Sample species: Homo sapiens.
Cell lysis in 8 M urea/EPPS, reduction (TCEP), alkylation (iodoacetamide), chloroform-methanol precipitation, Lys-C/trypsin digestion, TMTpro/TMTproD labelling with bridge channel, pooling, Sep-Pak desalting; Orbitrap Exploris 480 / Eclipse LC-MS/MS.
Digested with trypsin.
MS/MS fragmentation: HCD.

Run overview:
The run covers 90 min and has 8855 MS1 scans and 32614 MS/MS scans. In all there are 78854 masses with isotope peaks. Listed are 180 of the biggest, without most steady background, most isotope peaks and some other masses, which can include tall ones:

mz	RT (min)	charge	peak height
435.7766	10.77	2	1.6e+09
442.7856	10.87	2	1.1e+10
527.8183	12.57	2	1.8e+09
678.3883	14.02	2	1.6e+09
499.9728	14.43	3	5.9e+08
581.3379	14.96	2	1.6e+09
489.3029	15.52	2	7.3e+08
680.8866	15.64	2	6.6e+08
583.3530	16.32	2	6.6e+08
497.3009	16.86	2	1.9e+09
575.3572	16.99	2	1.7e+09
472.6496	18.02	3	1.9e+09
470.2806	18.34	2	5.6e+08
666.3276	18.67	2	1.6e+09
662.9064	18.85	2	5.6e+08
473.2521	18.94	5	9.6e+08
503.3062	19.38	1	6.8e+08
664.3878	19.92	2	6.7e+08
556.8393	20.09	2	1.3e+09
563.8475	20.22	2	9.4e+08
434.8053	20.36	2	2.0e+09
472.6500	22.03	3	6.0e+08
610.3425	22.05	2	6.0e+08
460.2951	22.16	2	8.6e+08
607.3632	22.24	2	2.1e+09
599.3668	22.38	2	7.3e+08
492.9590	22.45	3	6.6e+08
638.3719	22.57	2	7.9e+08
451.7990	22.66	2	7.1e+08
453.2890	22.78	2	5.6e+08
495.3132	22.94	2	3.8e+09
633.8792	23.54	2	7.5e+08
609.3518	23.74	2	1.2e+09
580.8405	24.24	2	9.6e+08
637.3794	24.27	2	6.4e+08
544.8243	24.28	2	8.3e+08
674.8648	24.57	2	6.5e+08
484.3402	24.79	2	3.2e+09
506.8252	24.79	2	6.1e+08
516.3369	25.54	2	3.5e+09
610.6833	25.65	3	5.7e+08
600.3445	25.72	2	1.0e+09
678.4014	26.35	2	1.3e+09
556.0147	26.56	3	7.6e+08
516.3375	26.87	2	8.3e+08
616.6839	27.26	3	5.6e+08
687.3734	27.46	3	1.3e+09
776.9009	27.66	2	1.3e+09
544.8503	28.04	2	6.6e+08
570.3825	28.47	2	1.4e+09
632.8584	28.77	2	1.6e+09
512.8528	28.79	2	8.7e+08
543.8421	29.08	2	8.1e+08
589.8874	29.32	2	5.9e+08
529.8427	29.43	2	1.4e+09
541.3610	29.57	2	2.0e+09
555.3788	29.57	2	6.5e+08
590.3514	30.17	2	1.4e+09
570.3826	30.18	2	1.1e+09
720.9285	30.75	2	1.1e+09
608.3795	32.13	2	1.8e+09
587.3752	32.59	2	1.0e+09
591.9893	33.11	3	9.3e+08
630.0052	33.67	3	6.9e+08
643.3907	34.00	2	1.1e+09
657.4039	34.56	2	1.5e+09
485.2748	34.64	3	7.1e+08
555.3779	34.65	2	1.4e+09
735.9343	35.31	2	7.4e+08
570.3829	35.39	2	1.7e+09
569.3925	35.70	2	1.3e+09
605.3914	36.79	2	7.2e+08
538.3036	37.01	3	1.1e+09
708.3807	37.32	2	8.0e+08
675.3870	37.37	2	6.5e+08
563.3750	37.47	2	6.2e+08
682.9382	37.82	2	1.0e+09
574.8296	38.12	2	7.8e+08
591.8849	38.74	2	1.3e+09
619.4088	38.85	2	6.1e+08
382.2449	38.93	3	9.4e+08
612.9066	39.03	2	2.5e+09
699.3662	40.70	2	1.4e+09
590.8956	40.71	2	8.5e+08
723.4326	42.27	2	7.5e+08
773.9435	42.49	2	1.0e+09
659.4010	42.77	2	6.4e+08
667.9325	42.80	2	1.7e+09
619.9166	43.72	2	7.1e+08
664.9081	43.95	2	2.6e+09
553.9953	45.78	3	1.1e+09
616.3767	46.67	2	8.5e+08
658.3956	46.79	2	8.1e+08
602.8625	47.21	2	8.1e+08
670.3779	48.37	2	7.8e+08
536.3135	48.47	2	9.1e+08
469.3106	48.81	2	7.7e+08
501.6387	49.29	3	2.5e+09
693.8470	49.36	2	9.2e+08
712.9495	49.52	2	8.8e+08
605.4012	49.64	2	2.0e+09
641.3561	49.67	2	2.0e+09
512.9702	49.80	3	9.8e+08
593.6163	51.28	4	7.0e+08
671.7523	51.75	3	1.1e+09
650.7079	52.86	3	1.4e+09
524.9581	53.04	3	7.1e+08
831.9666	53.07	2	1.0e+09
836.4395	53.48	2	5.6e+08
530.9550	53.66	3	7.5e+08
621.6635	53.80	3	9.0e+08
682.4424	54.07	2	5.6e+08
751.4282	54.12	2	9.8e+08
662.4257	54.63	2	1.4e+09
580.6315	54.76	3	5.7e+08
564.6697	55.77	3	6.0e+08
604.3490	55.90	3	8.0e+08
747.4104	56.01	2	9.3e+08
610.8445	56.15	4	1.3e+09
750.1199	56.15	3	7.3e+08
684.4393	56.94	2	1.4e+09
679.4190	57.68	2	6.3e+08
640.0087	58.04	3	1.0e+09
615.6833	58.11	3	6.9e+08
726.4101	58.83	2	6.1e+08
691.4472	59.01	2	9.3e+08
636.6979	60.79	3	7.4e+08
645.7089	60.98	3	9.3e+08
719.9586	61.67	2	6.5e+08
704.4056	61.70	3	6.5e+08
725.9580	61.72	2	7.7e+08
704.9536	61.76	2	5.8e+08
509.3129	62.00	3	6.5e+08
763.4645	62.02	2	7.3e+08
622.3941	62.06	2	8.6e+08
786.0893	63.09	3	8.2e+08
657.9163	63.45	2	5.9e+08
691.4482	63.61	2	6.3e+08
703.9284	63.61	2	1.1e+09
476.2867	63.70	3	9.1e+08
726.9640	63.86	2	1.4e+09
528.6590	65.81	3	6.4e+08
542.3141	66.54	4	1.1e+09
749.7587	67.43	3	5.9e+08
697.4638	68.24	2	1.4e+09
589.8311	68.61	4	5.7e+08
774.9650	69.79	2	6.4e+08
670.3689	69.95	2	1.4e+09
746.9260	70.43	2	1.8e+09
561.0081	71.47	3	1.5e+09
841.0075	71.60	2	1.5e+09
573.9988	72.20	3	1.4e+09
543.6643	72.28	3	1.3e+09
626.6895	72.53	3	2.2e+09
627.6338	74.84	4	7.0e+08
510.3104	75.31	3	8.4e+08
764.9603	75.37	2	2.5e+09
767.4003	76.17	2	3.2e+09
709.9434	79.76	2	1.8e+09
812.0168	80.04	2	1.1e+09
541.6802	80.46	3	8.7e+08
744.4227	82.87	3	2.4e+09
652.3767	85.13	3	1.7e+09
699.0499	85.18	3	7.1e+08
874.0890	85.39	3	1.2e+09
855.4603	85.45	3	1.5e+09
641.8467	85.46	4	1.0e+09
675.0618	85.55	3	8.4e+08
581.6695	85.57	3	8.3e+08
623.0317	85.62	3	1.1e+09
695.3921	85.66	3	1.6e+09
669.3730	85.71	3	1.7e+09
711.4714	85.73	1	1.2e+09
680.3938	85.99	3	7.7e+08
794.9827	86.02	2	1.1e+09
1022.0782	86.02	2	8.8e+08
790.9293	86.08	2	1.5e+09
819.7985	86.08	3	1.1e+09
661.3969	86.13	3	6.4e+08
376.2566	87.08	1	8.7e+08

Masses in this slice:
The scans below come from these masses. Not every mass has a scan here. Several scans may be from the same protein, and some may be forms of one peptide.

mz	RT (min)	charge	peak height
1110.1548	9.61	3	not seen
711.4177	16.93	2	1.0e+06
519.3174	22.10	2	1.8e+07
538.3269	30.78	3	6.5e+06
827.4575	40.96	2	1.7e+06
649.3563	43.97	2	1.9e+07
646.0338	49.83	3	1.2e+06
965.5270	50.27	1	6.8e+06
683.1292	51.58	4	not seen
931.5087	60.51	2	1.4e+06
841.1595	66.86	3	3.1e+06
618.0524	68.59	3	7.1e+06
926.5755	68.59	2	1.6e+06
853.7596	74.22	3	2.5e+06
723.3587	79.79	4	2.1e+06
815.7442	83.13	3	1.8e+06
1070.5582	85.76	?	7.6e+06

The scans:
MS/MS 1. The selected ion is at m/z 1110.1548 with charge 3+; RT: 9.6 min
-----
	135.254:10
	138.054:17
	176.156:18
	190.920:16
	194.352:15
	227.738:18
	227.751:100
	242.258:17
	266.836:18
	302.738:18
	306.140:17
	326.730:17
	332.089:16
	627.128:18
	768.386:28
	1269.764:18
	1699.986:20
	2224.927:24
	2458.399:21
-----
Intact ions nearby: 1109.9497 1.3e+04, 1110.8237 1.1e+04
Sequence: unknown

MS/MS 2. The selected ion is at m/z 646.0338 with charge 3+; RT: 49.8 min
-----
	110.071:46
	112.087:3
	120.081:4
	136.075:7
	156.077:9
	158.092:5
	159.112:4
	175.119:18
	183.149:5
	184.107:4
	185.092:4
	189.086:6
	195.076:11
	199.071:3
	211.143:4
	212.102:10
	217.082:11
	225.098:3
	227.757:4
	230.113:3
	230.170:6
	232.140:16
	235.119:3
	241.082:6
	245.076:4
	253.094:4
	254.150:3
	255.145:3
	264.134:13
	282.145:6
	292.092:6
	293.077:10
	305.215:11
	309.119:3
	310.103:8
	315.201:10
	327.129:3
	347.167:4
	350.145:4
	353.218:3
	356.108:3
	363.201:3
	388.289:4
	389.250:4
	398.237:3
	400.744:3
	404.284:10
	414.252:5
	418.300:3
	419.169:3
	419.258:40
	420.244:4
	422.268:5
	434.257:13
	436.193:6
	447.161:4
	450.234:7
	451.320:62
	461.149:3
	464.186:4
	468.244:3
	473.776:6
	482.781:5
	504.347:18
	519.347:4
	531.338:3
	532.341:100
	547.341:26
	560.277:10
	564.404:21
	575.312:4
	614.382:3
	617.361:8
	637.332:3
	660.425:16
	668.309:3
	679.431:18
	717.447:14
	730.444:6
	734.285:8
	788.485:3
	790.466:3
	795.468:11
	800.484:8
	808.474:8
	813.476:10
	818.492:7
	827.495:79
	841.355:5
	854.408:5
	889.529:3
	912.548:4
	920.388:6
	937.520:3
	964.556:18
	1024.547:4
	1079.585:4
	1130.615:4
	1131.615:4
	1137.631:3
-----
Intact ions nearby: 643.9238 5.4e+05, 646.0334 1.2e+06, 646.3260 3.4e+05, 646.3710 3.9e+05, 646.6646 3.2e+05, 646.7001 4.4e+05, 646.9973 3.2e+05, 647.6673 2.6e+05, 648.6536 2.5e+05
Sequence: (tmtpro)-NIPPSVSEEDLK(tmtpro) (0.99)
Identified fragments: {"y1": 451.320, "y2": 564.404, "y3": 679.431, "y4": 808.474, "y5": 937.520, "y6": 1024.547, "b1": 419.258, "b2": 532.341, "b5": 813.476, "b6": 912.548, "y4-H2O": 790.466, "b5-H2O": 795.468, "a2": 504.347, "PPS-H2O internal": 264.134, "PPS internal": 282.145, "SEED internal": 461.149, "PPSVS internal": 468.244, "intact tag": 305.215}

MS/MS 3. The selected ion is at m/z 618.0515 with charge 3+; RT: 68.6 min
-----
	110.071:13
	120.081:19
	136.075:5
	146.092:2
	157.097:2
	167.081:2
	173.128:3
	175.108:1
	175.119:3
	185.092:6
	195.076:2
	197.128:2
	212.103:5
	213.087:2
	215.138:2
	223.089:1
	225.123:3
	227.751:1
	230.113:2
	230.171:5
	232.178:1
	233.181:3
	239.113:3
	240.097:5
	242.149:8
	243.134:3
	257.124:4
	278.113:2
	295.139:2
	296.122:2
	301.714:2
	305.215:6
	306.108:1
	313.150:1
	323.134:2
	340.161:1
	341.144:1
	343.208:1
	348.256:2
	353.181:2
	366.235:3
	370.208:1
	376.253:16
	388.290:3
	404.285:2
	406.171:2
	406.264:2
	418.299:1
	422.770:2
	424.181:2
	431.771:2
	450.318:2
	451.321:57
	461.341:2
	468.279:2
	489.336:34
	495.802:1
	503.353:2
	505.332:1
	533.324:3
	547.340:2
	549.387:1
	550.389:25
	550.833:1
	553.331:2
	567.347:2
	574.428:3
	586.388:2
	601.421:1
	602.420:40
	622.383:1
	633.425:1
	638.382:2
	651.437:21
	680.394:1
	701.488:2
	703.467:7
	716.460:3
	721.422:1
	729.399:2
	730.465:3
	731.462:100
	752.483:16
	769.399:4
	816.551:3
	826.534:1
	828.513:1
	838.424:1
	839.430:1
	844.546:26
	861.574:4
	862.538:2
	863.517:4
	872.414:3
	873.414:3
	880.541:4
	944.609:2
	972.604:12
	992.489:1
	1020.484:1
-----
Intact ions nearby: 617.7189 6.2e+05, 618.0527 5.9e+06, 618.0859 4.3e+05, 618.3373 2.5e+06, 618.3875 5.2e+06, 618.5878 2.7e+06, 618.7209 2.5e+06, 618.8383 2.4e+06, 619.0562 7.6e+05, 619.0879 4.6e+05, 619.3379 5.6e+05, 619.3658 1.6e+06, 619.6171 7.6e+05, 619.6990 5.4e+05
Sequence: (tmtpro)-ALLELQQTTVK(tmtpro) (0.99)
Identified fragments: {"y1": 451.321, "y2": 550.389, "y3": 651.437, "y4": 752.483, "y5": 880.541, "b1": 376.253, "b2": 489.336, "b3": 602.420, "b4": 731.462, "b5": 844.546, "b6": 972.604, "y3-H2O": 633.425, "y5-H2O": 862.538, "y5-NH3": 863.517, "y5-H2O++": 431.771, "y6-H2O++": 495.802, "b5-H2O": 826.534, "a1": 348.256, "a2": 461.341, "a3": 574.428, "a4": 703.467, "a5": 816.551, "a6": 944.609, "QT-H2O internal": 212.103, "LE-CO internal": 215.138, "LE-H2O internal": 225.123, "QT internal": 230.113, "LQ internal": 242.149, "LE internal": 243.134, "QQ internal": 257.124, "LQQ internal": 370.208, "intact tag": 305.215}

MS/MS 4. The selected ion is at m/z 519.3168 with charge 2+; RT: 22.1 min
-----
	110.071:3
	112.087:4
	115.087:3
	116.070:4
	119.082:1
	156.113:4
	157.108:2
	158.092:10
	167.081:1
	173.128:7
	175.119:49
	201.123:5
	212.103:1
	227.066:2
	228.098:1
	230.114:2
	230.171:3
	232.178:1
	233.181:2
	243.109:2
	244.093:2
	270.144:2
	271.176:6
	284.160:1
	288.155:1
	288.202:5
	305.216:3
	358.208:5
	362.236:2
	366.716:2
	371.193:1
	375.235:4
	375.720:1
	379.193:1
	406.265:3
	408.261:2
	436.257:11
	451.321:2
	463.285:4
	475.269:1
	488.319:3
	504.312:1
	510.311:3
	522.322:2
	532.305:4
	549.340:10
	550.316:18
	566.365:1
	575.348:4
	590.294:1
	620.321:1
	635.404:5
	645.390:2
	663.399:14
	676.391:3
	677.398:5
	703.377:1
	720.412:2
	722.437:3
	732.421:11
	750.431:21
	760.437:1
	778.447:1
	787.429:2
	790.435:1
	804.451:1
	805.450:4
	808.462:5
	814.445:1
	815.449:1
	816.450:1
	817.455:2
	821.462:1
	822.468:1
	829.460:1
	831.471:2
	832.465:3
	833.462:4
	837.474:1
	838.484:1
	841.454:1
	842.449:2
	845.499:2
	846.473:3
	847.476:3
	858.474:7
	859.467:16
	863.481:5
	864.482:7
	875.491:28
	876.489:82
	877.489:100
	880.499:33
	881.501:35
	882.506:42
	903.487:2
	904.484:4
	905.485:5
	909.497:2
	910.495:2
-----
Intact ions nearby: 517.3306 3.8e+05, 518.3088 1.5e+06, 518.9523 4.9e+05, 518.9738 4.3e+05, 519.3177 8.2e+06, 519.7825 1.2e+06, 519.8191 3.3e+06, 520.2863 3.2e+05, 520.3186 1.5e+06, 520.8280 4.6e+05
Sequence: (tmtpro)-GTSLSIR (0.99)
Identified fragments: {"y1": 175.119, "y2": 288.202, "y3": 375.235, "y4": 488.319, "y5": 575.348, "y6": 676.391, "b1": 362.236, "b2": 463.285, "b3": 550.316, "b4": 663.399, "b5": 750.431, "y1-H2O": 157.108, "y1-NH3": 158.092, "y2-NH3": 271.176, "y3-NH3": 358.208, "b3-H2O": 532.305, "b4-H2O": 645.390, "b5-H2O": 732.421, "b6-H2O": 845.499, "a3": 522.322, "a4": 635.404, "a5": 722.437, "parent-H2O++": 510.311, "SLS-H2O internal": 270.144, "SLS internal": 288.155, "R-NH3 immonium": 112.087, "intact tag": 305.216}

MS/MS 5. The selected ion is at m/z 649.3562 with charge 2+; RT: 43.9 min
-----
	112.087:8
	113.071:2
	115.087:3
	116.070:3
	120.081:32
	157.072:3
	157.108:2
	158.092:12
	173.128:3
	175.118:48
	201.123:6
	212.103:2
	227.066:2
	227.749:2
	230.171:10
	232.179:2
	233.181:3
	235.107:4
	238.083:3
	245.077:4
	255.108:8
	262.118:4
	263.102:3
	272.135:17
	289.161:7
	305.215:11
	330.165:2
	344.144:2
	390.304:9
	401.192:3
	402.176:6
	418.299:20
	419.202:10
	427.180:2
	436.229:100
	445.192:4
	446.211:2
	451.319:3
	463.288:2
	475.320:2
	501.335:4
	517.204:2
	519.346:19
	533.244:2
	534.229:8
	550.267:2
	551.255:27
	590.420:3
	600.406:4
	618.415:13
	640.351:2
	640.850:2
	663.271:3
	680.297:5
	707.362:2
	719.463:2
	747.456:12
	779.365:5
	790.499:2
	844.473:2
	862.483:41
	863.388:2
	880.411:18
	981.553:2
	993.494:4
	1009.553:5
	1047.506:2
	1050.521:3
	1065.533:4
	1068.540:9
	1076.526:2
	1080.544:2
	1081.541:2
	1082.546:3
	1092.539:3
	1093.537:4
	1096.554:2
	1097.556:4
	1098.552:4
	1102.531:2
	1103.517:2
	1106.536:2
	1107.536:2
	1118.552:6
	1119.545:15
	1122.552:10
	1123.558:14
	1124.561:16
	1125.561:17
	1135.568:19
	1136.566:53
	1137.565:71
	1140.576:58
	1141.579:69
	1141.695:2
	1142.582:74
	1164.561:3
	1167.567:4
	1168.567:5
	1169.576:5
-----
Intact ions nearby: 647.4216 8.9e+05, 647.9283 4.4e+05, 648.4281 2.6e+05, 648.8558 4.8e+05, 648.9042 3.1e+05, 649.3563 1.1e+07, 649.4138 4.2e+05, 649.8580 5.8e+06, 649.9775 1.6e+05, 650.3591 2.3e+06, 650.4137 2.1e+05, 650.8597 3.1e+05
Sequence: (tmtpro)-LTVEDFNR (0.99)
Identified fragments: {"y1": 175.118, "y2": 289.161, "y3": 436.229, "y4": 551.255, "y5": 680.297, "y6": 779.365, "y7": 880.411, "b1": 418.299, "b2": 519.346, "b3": 618.415, "b4": 747.456, "b5": 862.483, "b6": 1009.553, "y1-H2O": 157.108, "y1-NH3": 158.092, "y2-NH3": 272.135, "y3-NH3": 419.202, "y4-H2O": 533.244, "y4-NH3": 534.229, "y5-NH3": 663.271, "y7-NH3": 863.388, "b2-H2O": 501.335, "b3-H2O": 600.406, "b5-H2O": 844.473, "a1": 390.304, "a3": 590.420, "a4": 719.463, "a6": 981.553, "parent-H2O++": 640.351, "parent-NH3++": 640.850, "TV-CO internal": 173.128, "TV internal": 201.123, "ED-H2O internal": 227.066, "DF-CO internal": 235.107, "ED internal": 245.077, "FN internal": 262.118, "DF internal": 263.102, "TVE internal": 330.165, "VED internal": 344.144, "TVED internal": 445.192, "R-NH3 immonium": 112.087, "F immonium": 120.081, "intact tag": 305.215}

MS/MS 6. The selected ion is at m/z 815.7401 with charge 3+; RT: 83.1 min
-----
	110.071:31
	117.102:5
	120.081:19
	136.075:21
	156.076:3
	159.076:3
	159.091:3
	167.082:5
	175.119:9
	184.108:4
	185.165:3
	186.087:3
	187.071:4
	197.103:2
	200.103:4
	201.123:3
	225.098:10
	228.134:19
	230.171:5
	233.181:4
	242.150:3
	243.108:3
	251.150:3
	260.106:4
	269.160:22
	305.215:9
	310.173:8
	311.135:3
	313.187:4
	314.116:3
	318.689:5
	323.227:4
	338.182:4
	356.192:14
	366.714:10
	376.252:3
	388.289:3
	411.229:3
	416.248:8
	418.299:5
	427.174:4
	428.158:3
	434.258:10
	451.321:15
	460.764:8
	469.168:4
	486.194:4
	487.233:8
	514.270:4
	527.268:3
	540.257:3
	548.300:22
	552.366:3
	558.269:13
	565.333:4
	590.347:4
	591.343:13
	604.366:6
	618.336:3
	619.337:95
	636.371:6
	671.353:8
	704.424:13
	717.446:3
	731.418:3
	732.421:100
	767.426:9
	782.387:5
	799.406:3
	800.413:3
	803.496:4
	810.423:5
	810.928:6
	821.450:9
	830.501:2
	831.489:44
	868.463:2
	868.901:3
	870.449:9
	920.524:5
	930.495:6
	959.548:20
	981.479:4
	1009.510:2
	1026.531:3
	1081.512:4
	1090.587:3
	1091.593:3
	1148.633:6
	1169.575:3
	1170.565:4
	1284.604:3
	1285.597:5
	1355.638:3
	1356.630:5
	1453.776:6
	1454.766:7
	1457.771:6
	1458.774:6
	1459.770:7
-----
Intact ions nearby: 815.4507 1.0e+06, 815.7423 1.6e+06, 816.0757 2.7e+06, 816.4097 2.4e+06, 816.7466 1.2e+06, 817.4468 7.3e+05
Sequence: (tmtpro)-ENALVQMADGNQAQLAMSHL (0.99)
Identified fragments: {"y2": 269.160, "y3": 356.192, "y4": 487.233, "y5": 558.269, "y6": 671.353, "y7": 799.406, "y8": 870.449, "y11": 1169.575, "y12": 1284.604, "y13": 1355.638, "b1": 434.258, "b2": 548.300, "b3": 619.337, "b4": 732.421, "b5": 831.489, "b6": 959.548, "b7": 1090.587, "y2-H2O": 251.150, "y3-H2O": 338.182, "y5-H2O": 540.257, "y7-NH3": 782.387, "y9-NH3": 981.479, "a3": 591.343, "a4": 704.424, "a5": 803.496, "AD-CO internal": 159.076, "NA internal": 186.087, "AD internal": 187.071, "SH-CO internal": 197.103, "QA internal": 200.103, "SH internal": 225.098, "VQ internal": 228.134, "QL internal": 242.150, "NQ internal": 243.108, "QM internal": 260.106, "AQL internal": 313.187, "AMSH internal": 427.174, "H immonium": 110.071, "intact tag": 305.215, "b7 iso1": 1091.593, "y12 iso1": 1285.597}

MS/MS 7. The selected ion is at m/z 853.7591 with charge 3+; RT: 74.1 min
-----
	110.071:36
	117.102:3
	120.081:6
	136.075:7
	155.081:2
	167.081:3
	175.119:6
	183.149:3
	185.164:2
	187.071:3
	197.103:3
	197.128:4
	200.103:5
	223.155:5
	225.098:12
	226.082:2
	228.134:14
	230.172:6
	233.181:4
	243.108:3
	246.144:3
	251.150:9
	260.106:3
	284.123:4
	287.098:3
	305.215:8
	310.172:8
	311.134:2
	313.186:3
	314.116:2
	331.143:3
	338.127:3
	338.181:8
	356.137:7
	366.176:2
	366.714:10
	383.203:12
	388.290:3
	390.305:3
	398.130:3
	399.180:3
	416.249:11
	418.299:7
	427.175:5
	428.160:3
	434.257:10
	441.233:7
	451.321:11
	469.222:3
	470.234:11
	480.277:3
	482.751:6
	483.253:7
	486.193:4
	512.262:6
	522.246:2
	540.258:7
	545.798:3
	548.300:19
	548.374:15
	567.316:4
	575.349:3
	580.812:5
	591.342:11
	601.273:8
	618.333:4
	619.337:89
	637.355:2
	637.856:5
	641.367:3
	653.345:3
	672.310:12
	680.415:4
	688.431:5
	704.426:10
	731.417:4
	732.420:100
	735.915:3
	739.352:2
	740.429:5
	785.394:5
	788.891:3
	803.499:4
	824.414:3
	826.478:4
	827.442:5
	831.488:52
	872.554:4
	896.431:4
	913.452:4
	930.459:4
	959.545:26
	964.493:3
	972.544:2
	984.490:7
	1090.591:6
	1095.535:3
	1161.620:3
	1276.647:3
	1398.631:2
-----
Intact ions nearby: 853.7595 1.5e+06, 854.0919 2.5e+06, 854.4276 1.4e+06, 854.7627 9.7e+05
Relative to scan 6, this peptide measures about 114.06 Da heavier. Shared peaks include that scan's b1, b2, b3, b4, b5, b6 and b7. Shifted by that mass: scan 6's y5 to 672.310 (y6 here), y6 to 785.394 (y7 here), y7 to 913.452 (y8 here), y8 to 984.490 (y9 here), y12 to 1398.631 (y13 here).
Sequence: (tmtpro)-ENALVQMADGNQAQLAMSHLN (0.99)
Identified fragments: {"y2": 246.144, "y3": 383.203, "y4": 470.234, "y5": 601.273, "y6": 672.310, "y7": 785.394, "y8": 913.452, "y9": 984.490, "y13": 1398.631, "b1": 434.257, "b2": 548.300, "b3": 619.337, "b4": 732.420, "b5": 831.488, "b6": 959.545, "b7": 1090.591, "b8": 1161.620, "b9": 1276.647, "y2-H2O": 228.134, "y3-NH3": 366.176, "y8-NH3": 896.431, "y10-NH3": 1095.535, "a3": 591.342, "a4": 704.426, "AD internal": 187.071, "SH-CO internal": 197.103, "QA internal": 200.103, "HL-CO internal": 223.155, "SH internal": 225.098, "NQ internal": 243.108, "HL internal": 251.150, "QM internal": 260.106, "DGN internal": 287.098, "AQL internal": 313.186, "QMA internal": 331.143, "MSH-H2O internal": 338.127, "SHL internal": 338.181, "MSH internal": 356.137, "AMSH internal": 427.175, "MSHL internal": 469.222, "H immonium": 110.071, "intact tag": 305.215}

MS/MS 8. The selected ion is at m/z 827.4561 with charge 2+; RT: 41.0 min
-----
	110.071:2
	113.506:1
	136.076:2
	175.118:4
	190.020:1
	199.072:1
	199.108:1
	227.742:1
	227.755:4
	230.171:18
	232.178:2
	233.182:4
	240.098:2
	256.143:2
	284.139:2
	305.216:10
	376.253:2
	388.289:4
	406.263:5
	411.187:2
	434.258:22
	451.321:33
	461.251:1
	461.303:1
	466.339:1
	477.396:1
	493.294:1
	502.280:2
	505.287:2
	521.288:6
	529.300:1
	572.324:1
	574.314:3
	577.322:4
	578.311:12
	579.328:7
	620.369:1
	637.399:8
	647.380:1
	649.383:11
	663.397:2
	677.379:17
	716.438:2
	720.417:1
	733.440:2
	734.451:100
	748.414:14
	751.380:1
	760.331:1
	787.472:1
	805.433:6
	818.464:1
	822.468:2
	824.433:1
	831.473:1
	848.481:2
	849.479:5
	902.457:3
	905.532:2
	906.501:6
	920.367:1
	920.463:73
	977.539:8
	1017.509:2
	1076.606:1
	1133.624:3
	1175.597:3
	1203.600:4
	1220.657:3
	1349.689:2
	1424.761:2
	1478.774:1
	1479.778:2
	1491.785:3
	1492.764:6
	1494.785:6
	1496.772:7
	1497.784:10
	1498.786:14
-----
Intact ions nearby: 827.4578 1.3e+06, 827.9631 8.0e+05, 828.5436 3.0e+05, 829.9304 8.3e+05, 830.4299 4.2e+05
Sequence: (tmtpro)-ESGVAGDPWK(tmtpro) (0.99)
Identified fragments: {"y1": 451.321, "y2": 637.399, "y3": 734.451, "y4": 849.479, "y5": 906.501, "y6": 977.539, "y7": 1076.606, "y8": 1133.624, "y9": 1220.657, "b1": 434.258, "b2": 521.288, "b3": 578.311, "b4": 677.379, "b5": 748.414, "b6": 805.433, "b7": 920.463, "b8": 1017.509, "b9": 1203.600, "y2-NH3": 620.369, "y3-H2O": 716.438, "y4-H2O": 831.473, "b7-H2O": 902.457, "a1": 406.263, "a2": 493.294, "a4": 649.383, "a5": 720.417, "a9": 1175.597, "PW-CO internal": 256.143, "PW internal": 284.139, "intact tag": 305.216}

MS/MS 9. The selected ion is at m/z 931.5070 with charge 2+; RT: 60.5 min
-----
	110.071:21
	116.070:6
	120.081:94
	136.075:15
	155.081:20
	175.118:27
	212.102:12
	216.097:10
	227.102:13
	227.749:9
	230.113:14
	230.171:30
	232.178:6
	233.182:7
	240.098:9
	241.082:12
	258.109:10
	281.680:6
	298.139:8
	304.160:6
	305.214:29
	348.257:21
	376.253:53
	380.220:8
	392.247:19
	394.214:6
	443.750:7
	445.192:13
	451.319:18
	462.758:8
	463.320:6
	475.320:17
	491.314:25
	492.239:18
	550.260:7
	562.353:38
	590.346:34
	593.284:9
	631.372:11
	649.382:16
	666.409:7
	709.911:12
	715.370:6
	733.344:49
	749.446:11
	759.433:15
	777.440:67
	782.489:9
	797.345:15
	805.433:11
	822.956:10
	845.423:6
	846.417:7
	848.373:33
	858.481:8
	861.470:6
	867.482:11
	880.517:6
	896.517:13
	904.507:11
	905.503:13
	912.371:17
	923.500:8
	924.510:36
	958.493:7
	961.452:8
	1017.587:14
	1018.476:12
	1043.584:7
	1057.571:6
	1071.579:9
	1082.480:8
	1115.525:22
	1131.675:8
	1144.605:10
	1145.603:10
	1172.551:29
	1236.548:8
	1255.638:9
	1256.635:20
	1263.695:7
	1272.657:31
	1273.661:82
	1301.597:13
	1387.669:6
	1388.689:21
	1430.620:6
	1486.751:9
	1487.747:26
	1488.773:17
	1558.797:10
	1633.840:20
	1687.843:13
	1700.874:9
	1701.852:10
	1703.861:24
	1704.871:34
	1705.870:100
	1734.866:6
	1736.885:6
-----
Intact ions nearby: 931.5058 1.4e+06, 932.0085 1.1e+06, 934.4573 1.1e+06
Sequence: (tmtpro)-AVDQSVLLMRPEAE (0.99)
Identified fragments: {"y4": 445.192, "y7": 845.423, "y8": 958.493, "y9": 1057.571, "y10": 1144.605, "y11": 1272.657, "y12": 1387.669, "y13": 1486.751, "b1": 376.253, "b2": 475.320, "b3": 590.346, "b5": 805.433, "b6": 904.507, "b7": 1017.587, "y11-NH3": 1255.638, "a1": 348.257, "a3": 562.353, "a5": 777.440, "intact tag": 305.214, "b6 iso1": 905.503, "y10 iso1": 1145.603}

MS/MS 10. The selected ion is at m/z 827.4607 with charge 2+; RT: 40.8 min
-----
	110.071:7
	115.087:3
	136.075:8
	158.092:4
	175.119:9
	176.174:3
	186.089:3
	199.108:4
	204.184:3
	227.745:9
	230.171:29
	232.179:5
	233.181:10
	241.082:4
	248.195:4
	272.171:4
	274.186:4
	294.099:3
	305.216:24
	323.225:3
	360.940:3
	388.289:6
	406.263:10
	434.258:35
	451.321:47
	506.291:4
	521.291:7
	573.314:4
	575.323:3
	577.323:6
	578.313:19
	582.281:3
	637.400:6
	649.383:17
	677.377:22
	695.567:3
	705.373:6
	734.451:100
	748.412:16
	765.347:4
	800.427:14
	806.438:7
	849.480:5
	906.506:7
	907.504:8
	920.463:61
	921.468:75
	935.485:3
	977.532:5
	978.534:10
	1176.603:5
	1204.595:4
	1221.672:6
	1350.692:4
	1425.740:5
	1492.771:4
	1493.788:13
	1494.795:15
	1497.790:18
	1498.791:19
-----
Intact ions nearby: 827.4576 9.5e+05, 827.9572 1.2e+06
Same precursor as scan 8 and at about the same time. The peaks in common include that scan's b5, b7, y1, y2, y3, y4, y5 and y6.
Sequence: (tmtpro)-ESGVAGDPWK(tmtpro) (0.99)
Identified fragments: {"y1": 451.321, "y2": 637.400, "y3": 734.451, "y4": 849.480, "y5": 906.506, "y6": 977.532, "b1": 434.258, "b2": 521.291, "b3": 578.313, "b4": 677.377, "b5": 748.412, "b7": 920.463, "a1": 406.263, "a4": 649.383, "intact tag": 305.216}

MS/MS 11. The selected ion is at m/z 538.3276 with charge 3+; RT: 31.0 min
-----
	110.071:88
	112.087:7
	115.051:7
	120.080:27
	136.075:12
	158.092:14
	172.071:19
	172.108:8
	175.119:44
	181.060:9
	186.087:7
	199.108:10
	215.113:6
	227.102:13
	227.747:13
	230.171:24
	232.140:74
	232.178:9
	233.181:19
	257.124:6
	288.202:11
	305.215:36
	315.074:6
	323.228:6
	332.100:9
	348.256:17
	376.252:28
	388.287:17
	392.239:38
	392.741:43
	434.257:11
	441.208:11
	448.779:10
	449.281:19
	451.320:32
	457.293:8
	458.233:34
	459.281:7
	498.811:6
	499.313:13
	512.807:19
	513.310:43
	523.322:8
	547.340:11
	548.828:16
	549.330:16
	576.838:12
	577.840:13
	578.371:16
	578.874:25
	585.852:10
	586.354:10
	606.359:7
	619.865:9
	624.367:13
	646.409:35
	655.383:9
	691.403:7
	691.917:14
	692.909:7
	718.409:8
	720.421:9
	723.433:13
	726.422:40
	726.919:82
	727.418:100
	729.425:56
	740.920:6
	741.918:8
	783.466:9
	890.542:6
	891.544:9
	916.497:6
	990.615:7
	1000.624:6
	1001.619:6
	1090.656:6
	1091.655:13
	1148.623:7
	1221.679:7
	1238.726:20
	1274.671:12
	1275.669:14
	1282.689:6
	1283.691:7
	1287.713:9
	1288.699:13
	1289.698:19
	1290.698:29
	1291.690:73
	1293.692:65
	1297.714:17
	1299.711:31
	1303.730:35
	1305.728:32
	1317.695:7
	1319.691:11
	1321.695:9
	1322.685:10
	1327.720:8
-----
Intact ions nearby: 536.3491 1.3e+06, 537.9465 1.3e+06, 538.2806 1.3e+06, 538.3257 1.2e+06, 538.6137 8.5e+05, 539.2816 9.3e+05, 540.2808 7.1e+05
Sequence: (tmtpro)-AFTVK(tmtpro)PEGR (0.99)
Identified fragments: {"y1": 175.119, "y2": 232.140, "y4": 458.233, "y5": 890.542, "y7": 1090.656, "b1": 376.252, "b2": 523.322, "b3": 624.367, "b4": 723.433, "b5++": 578.371, "y1-NH3": 158.092, "y2-NH3": 215.113, "y4-NH3": 441.208, "b3-H2O": 606.359, "a1": 348.256, "R-NH3 immonium": 112.087, "F immonium": 120.080, "intact tag": 305.215}

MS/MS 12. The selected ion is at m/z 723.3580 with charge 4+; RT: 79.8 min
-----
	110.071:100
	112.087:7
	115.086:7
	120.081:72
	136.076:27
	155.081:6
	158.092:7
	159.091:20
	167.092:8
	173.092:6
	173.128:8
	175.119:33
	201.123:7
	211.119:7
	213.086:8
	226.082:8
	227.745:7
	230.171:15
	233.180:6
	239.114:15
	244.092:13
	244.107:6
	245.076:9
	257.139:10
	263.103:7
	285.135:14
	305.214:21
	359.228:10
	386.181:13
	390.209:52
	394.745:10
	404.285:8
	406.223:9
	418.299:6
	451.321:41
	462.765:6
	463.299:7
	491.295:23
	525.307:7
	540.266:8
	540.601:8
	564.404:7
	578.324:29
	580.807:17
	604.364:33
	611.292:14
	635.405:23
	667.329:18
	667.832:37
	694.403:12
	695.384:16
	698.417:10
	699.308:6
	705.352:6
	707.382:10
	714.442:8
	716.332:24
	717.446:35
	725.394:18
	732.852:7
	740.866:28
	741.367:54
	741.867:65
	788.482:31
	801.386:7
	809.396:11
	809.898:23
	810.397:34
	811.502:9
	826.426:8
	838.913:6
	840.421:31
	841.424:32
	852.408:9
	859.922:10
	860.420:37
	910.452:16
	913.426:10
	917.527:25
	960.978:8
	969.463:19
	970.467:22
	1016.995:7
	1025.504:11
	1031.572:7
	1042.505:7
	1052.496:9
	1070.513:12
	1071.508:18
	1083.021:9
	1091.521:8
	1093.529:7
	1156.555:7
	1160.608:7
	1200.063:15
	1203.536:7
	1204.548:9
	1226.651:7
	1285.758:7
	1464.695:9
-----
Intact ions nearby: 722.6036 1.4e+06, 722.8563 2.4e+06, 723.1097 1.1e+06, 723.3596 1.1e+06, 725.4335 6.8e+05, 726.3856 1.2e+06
Sequence: (tmtpro)-WSFDETVTHFIYQGRPNDTNR via the M+3 peak (0.95)
Identified fragments: {"y1": 175.119, "y3": 390.209, "y6": 716.332, "y11++": 667.329, "y12++": 740.866, "y13++": 809.396, "y14++": 859.922, "b1": 491.295, "b2": 578.324, "b3": 725.394, "b4": 840.421, "b5": 969.463, "b6": 1070.513, "y1-NH3": 158.092, "y6-NH3": 699.308, "b3-H2O": 707.382, "b6-H2O": 1052.496, "a1": 463.299, "THF internal": 386.181, "H immonium": 110.071, "R-NH3 immonium": 112.087, "F immonium": 120.081, "Y immonium": 136.076, "W immonium": 159.091, "intact tag": 305.214, "y11++ iso1": 667.832, "y12++ iso1": 741.367, "y12++ iso2": 741.867, "y13++ iso1": 809.898, "y13++ iso2": 810.397, "b4 iso1": 841.424, "y14++ iso1": 860.420, "b5 iso1": 970.467, "b6 iso1": 1071.508}

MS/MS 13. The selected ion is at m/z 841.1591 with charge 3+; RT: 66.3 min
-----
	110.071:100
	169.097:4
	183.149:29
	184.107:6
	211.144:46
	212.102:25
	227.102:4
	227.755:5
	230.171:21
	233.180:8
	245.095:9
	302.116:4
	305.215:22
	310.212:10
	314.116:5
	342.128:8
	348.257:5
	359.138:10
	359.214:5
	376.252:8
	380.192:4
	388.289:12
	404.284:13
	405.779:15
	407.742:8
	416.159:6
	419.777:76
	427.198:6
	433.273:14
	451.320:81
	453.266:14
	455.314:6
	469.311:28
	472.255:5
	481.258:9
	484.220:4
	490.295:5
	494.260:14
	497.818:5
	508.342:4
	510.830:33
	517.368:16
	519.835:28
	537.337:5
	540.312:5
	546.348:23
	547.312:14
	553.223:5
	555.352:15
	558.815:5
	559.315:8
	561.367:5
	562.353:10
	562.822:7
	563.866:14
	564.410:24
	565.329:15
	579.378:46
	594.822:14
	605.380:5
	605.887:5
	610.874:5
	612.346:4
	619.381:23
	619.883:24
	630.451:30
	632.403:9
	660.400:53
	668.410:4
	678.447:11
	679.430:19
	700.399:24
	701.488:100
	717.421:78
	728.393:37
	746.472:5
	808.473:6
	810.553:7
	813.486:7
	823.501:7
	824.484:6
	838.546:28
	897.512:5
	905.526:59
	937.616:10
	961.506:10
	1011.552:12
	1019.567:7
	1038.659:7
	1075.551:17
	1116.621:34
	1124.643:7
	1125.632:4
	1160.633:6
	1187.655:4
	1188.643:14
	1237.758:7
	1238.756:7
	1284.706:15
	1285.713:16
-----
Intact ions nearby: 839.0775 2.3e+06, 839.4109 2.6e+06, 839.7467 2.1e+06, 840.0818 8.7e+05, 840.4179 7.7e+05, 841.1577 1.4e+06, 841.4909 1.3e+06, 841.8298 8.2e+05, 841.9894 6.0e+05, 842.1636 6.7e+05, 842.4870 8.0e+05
Sequence: (tmtpro)-VILAHVTAQPAPNPEDLK(tmtpro) (0.99)
Identified fragments: {"y1": 451.320, "y3": 679.430, "y4": 808.473, "y5": 905.526, "y5++": 453.266, "y6": 1019.567, "y7": 1116.621, "y7++": 558.815, "y8": 1187.655, "y9": 1284.706, "b1": 404.284, "b2": 517.368, "b3": 630.451, "b4": 701.488, "b5": 838.546, "b5++": 419.777, "b6": 937.616, "b6++": 469.311, "b7": 1038.659, "b7++": 519.835, "b8++": 555.352, "b9": 1237.758, "b9++": 619.381, "b7-H2O++": 510.830, "b8-H2O++": 546.348, "b9-NH3++": 610.874, "a5": 810.553, "PA internal": 169.097, "PN-CO internal": 184.107, "PN internal": 212.102, "PE internal": 227.102, "PED internal": 342.128, "PAPN internal": 380.192, "PNPED internal": 553.223, "H immonium": 110.071, "intact tag": 305.215, "b9++ iso1": 619.883, "b9 iso1": 1238.756, "y9 iso1": 1285.713}

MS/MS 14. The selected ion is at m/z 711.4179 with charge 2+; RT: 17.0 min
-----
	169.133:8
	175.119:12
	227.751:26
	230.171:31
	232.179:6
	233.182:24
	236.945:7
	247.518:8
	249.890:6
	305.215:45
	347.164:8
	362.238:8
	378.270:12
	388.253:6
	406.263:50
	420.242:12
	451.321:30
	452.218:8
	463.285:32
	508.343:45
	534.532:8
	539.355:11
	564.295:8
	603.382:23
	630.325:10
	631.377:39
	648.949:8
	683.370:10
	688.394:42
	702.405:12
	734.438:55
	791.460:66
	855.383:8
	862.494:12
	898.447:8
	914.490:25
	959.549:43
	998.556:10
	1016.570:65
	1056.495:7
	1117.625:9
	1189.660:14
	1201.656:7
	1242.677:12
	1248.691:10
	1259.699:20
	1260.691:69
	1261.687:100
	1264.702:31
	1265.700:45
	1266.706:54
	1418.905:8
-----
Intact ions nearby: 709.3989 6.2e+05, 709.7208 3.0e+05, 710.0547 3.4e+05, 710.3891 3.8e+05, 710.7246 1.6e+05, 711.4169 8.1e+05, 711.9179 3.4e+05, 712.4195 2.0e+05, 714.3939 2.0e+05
Sequence: (tmtpro)-TGPAGPEGK(tmtpro) (0.99)
Identified fragments: {"y1": 451.321, "y2": 508.343, "y4": 734.438, "y5": 791.460, "y6": 862.494, "y7": 959.549, "y8": 1016.570, "b1": 406.263, "b2": 463.285, "b4": 631.377, "b5": 688.394, "b7": 914.490, "y8-H2O": 998.556, "a1": 378.270, "a4": 603.382, "parent-H2O++": 702.405, "PAGPE internal": 452.218, "intact tag": 305.215}

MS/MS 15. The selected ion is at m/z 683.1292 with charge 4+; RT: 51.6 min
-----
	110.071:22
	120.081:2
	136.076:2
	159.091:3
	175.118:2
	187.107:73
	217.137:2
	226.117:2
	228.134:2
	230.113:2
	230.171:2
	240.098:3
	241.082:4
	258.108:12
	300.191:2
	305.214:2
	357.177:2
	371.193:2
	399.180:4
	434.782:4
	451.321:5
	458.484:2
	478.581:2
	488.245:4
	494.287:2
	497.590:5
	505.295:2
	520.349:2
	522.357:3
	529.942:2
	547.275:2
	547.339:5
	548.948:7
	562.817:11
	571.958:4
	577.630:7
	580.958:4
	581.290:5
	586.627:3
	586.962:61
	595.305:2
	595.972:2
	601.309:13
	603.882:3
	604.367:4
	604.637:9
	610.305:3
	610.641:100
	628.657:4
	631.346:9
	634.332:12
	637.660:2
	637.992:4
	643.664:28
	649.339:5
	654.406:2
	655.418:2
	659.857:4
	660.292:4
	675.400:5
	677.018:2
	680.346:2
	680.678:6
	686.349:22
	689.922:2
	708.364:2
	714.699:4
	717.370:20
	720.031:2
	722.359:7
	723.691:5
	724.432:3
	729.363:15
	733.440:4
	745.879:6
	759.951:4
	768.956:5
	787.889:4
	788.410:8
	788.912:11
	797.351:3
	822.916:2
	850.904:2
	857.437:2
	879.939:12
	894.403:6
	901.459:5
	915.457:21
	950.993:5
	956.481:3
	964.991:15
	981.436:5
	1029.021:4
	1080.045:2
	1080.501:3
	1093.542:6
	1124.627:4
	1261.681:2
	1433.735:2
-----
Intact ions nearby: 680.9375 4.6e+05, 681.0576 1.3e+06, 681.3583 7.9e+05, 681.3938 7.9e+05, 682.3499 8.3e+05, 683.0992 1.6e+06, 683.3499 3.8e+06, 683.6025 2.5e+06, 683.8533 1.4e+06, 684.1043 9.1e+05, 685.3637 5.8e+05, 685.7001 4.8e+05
Sequence: (tmtpro)-K(tmtpro)MPQLTASAIVSPHGDESPR (0.90)
Identified fragments: {"y1": 175.118, "y4": 488.245, "y6": 660.292, "y7": 797.351, "y7++": 399.180, "y8": 894.403, "y9": 981.436, "y10": 1080.501, "b2++": 434.782, "b4++": 547.339, "b5++": 603.882, "b6++": 654.406, "b7++": 689.922, "b8++": 733.440, "b9++": 768.956, "b8-H2O++": 724.432, "b9-H2O++": 759.951, "H immonium": 110.071, "intact tag": 305.214}

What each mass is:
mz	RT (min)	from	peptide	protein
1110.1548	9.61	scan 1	not assigned	-
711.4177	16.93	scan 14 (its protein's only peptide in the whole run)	(tmtpro)-TGPAGPEGK(tmtpro)	MAST2 (rests on one peptide)
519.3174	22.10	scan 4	(tmtpro)-GTSLSIR	A2M of Bos taurus, a contaminant
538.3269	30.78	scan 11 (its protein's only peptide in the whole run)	(tmtpro)-AFTVK(tmtpro)PEGR	RUSF1 (rests on one peptide)
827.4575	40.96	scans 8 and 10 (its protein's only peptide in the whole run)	(tmtpro)-ESGVAGDPWK(tmtpro)	KNOP1 (rests on one peptide)
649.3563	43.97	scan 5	(tmtpro)-LTVEDFNR	TAF6L
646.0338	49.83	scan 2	(tmtpro)-NIPPSVSEEDLK(tmtpro)	PTBP1
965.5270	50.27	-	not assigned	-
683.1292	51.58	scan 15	(tmtpro)-K(tmtpro)MPQLTASAIVSPHGDESPR	TAF6L
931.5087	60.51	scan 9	(tmtpro)-AVDQSVLLMRPEAE	A2M of Bos taurus, a contaminant
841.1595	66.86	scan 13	(tmtpro)-VILAHVTAQPAPNPEDLK(tmtpro)	A2M of Bos taurus, a contaminant
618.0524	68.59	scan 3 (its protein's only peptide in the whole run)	(tmtpro)-ALLELQQTTVK(tmtpro)	EMSY (rests on one peptide)
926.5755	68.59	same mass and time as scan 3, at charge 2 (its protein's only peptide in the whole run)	(tmtpro)-ALLELQQTTVK(tmtpro)	EMSY (rests on one peptide)
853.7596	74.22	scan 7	(tmtpro)-ENALVQMADGNQAQLAMSHLN	PTBP1
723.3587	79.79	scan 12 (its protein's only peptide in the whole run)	(tmtpro)-WSFDETVTHFIYQGRPNDTNR via the M+3 peak	TOPBP1 (rests on one peptide)
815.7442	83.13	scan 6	(tmtpro)-ENALVQMADGNQAQLAMSHL	PTBP1
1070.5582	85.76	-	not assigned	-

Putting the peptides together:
- Scans 2, 6 and 7: 3 peptides of Polypyrimidine tract-binding protein 1 (PTBP1, P26599). These scans cover residues 401-421 and 486-497 of its 557 residues.
- Scans 4, 9 and 13: 3 peptides of Alpha-2-macroglobulin (A2M, Q7SIH1, Bos taurus), a common contaminant. These scans cover residues 416-422, 599-612 and 1249-1266 of its 1510 residues.
- Scans 5 and 15: 2 peptides of TAF6-like RNA polymerase II p300/CBP-associated factor-associated factor 65 kDa subunit 6L (TAF6L, Q9Y6J9). These scans cover residues 63-70 and 484-503 of its 622 residues.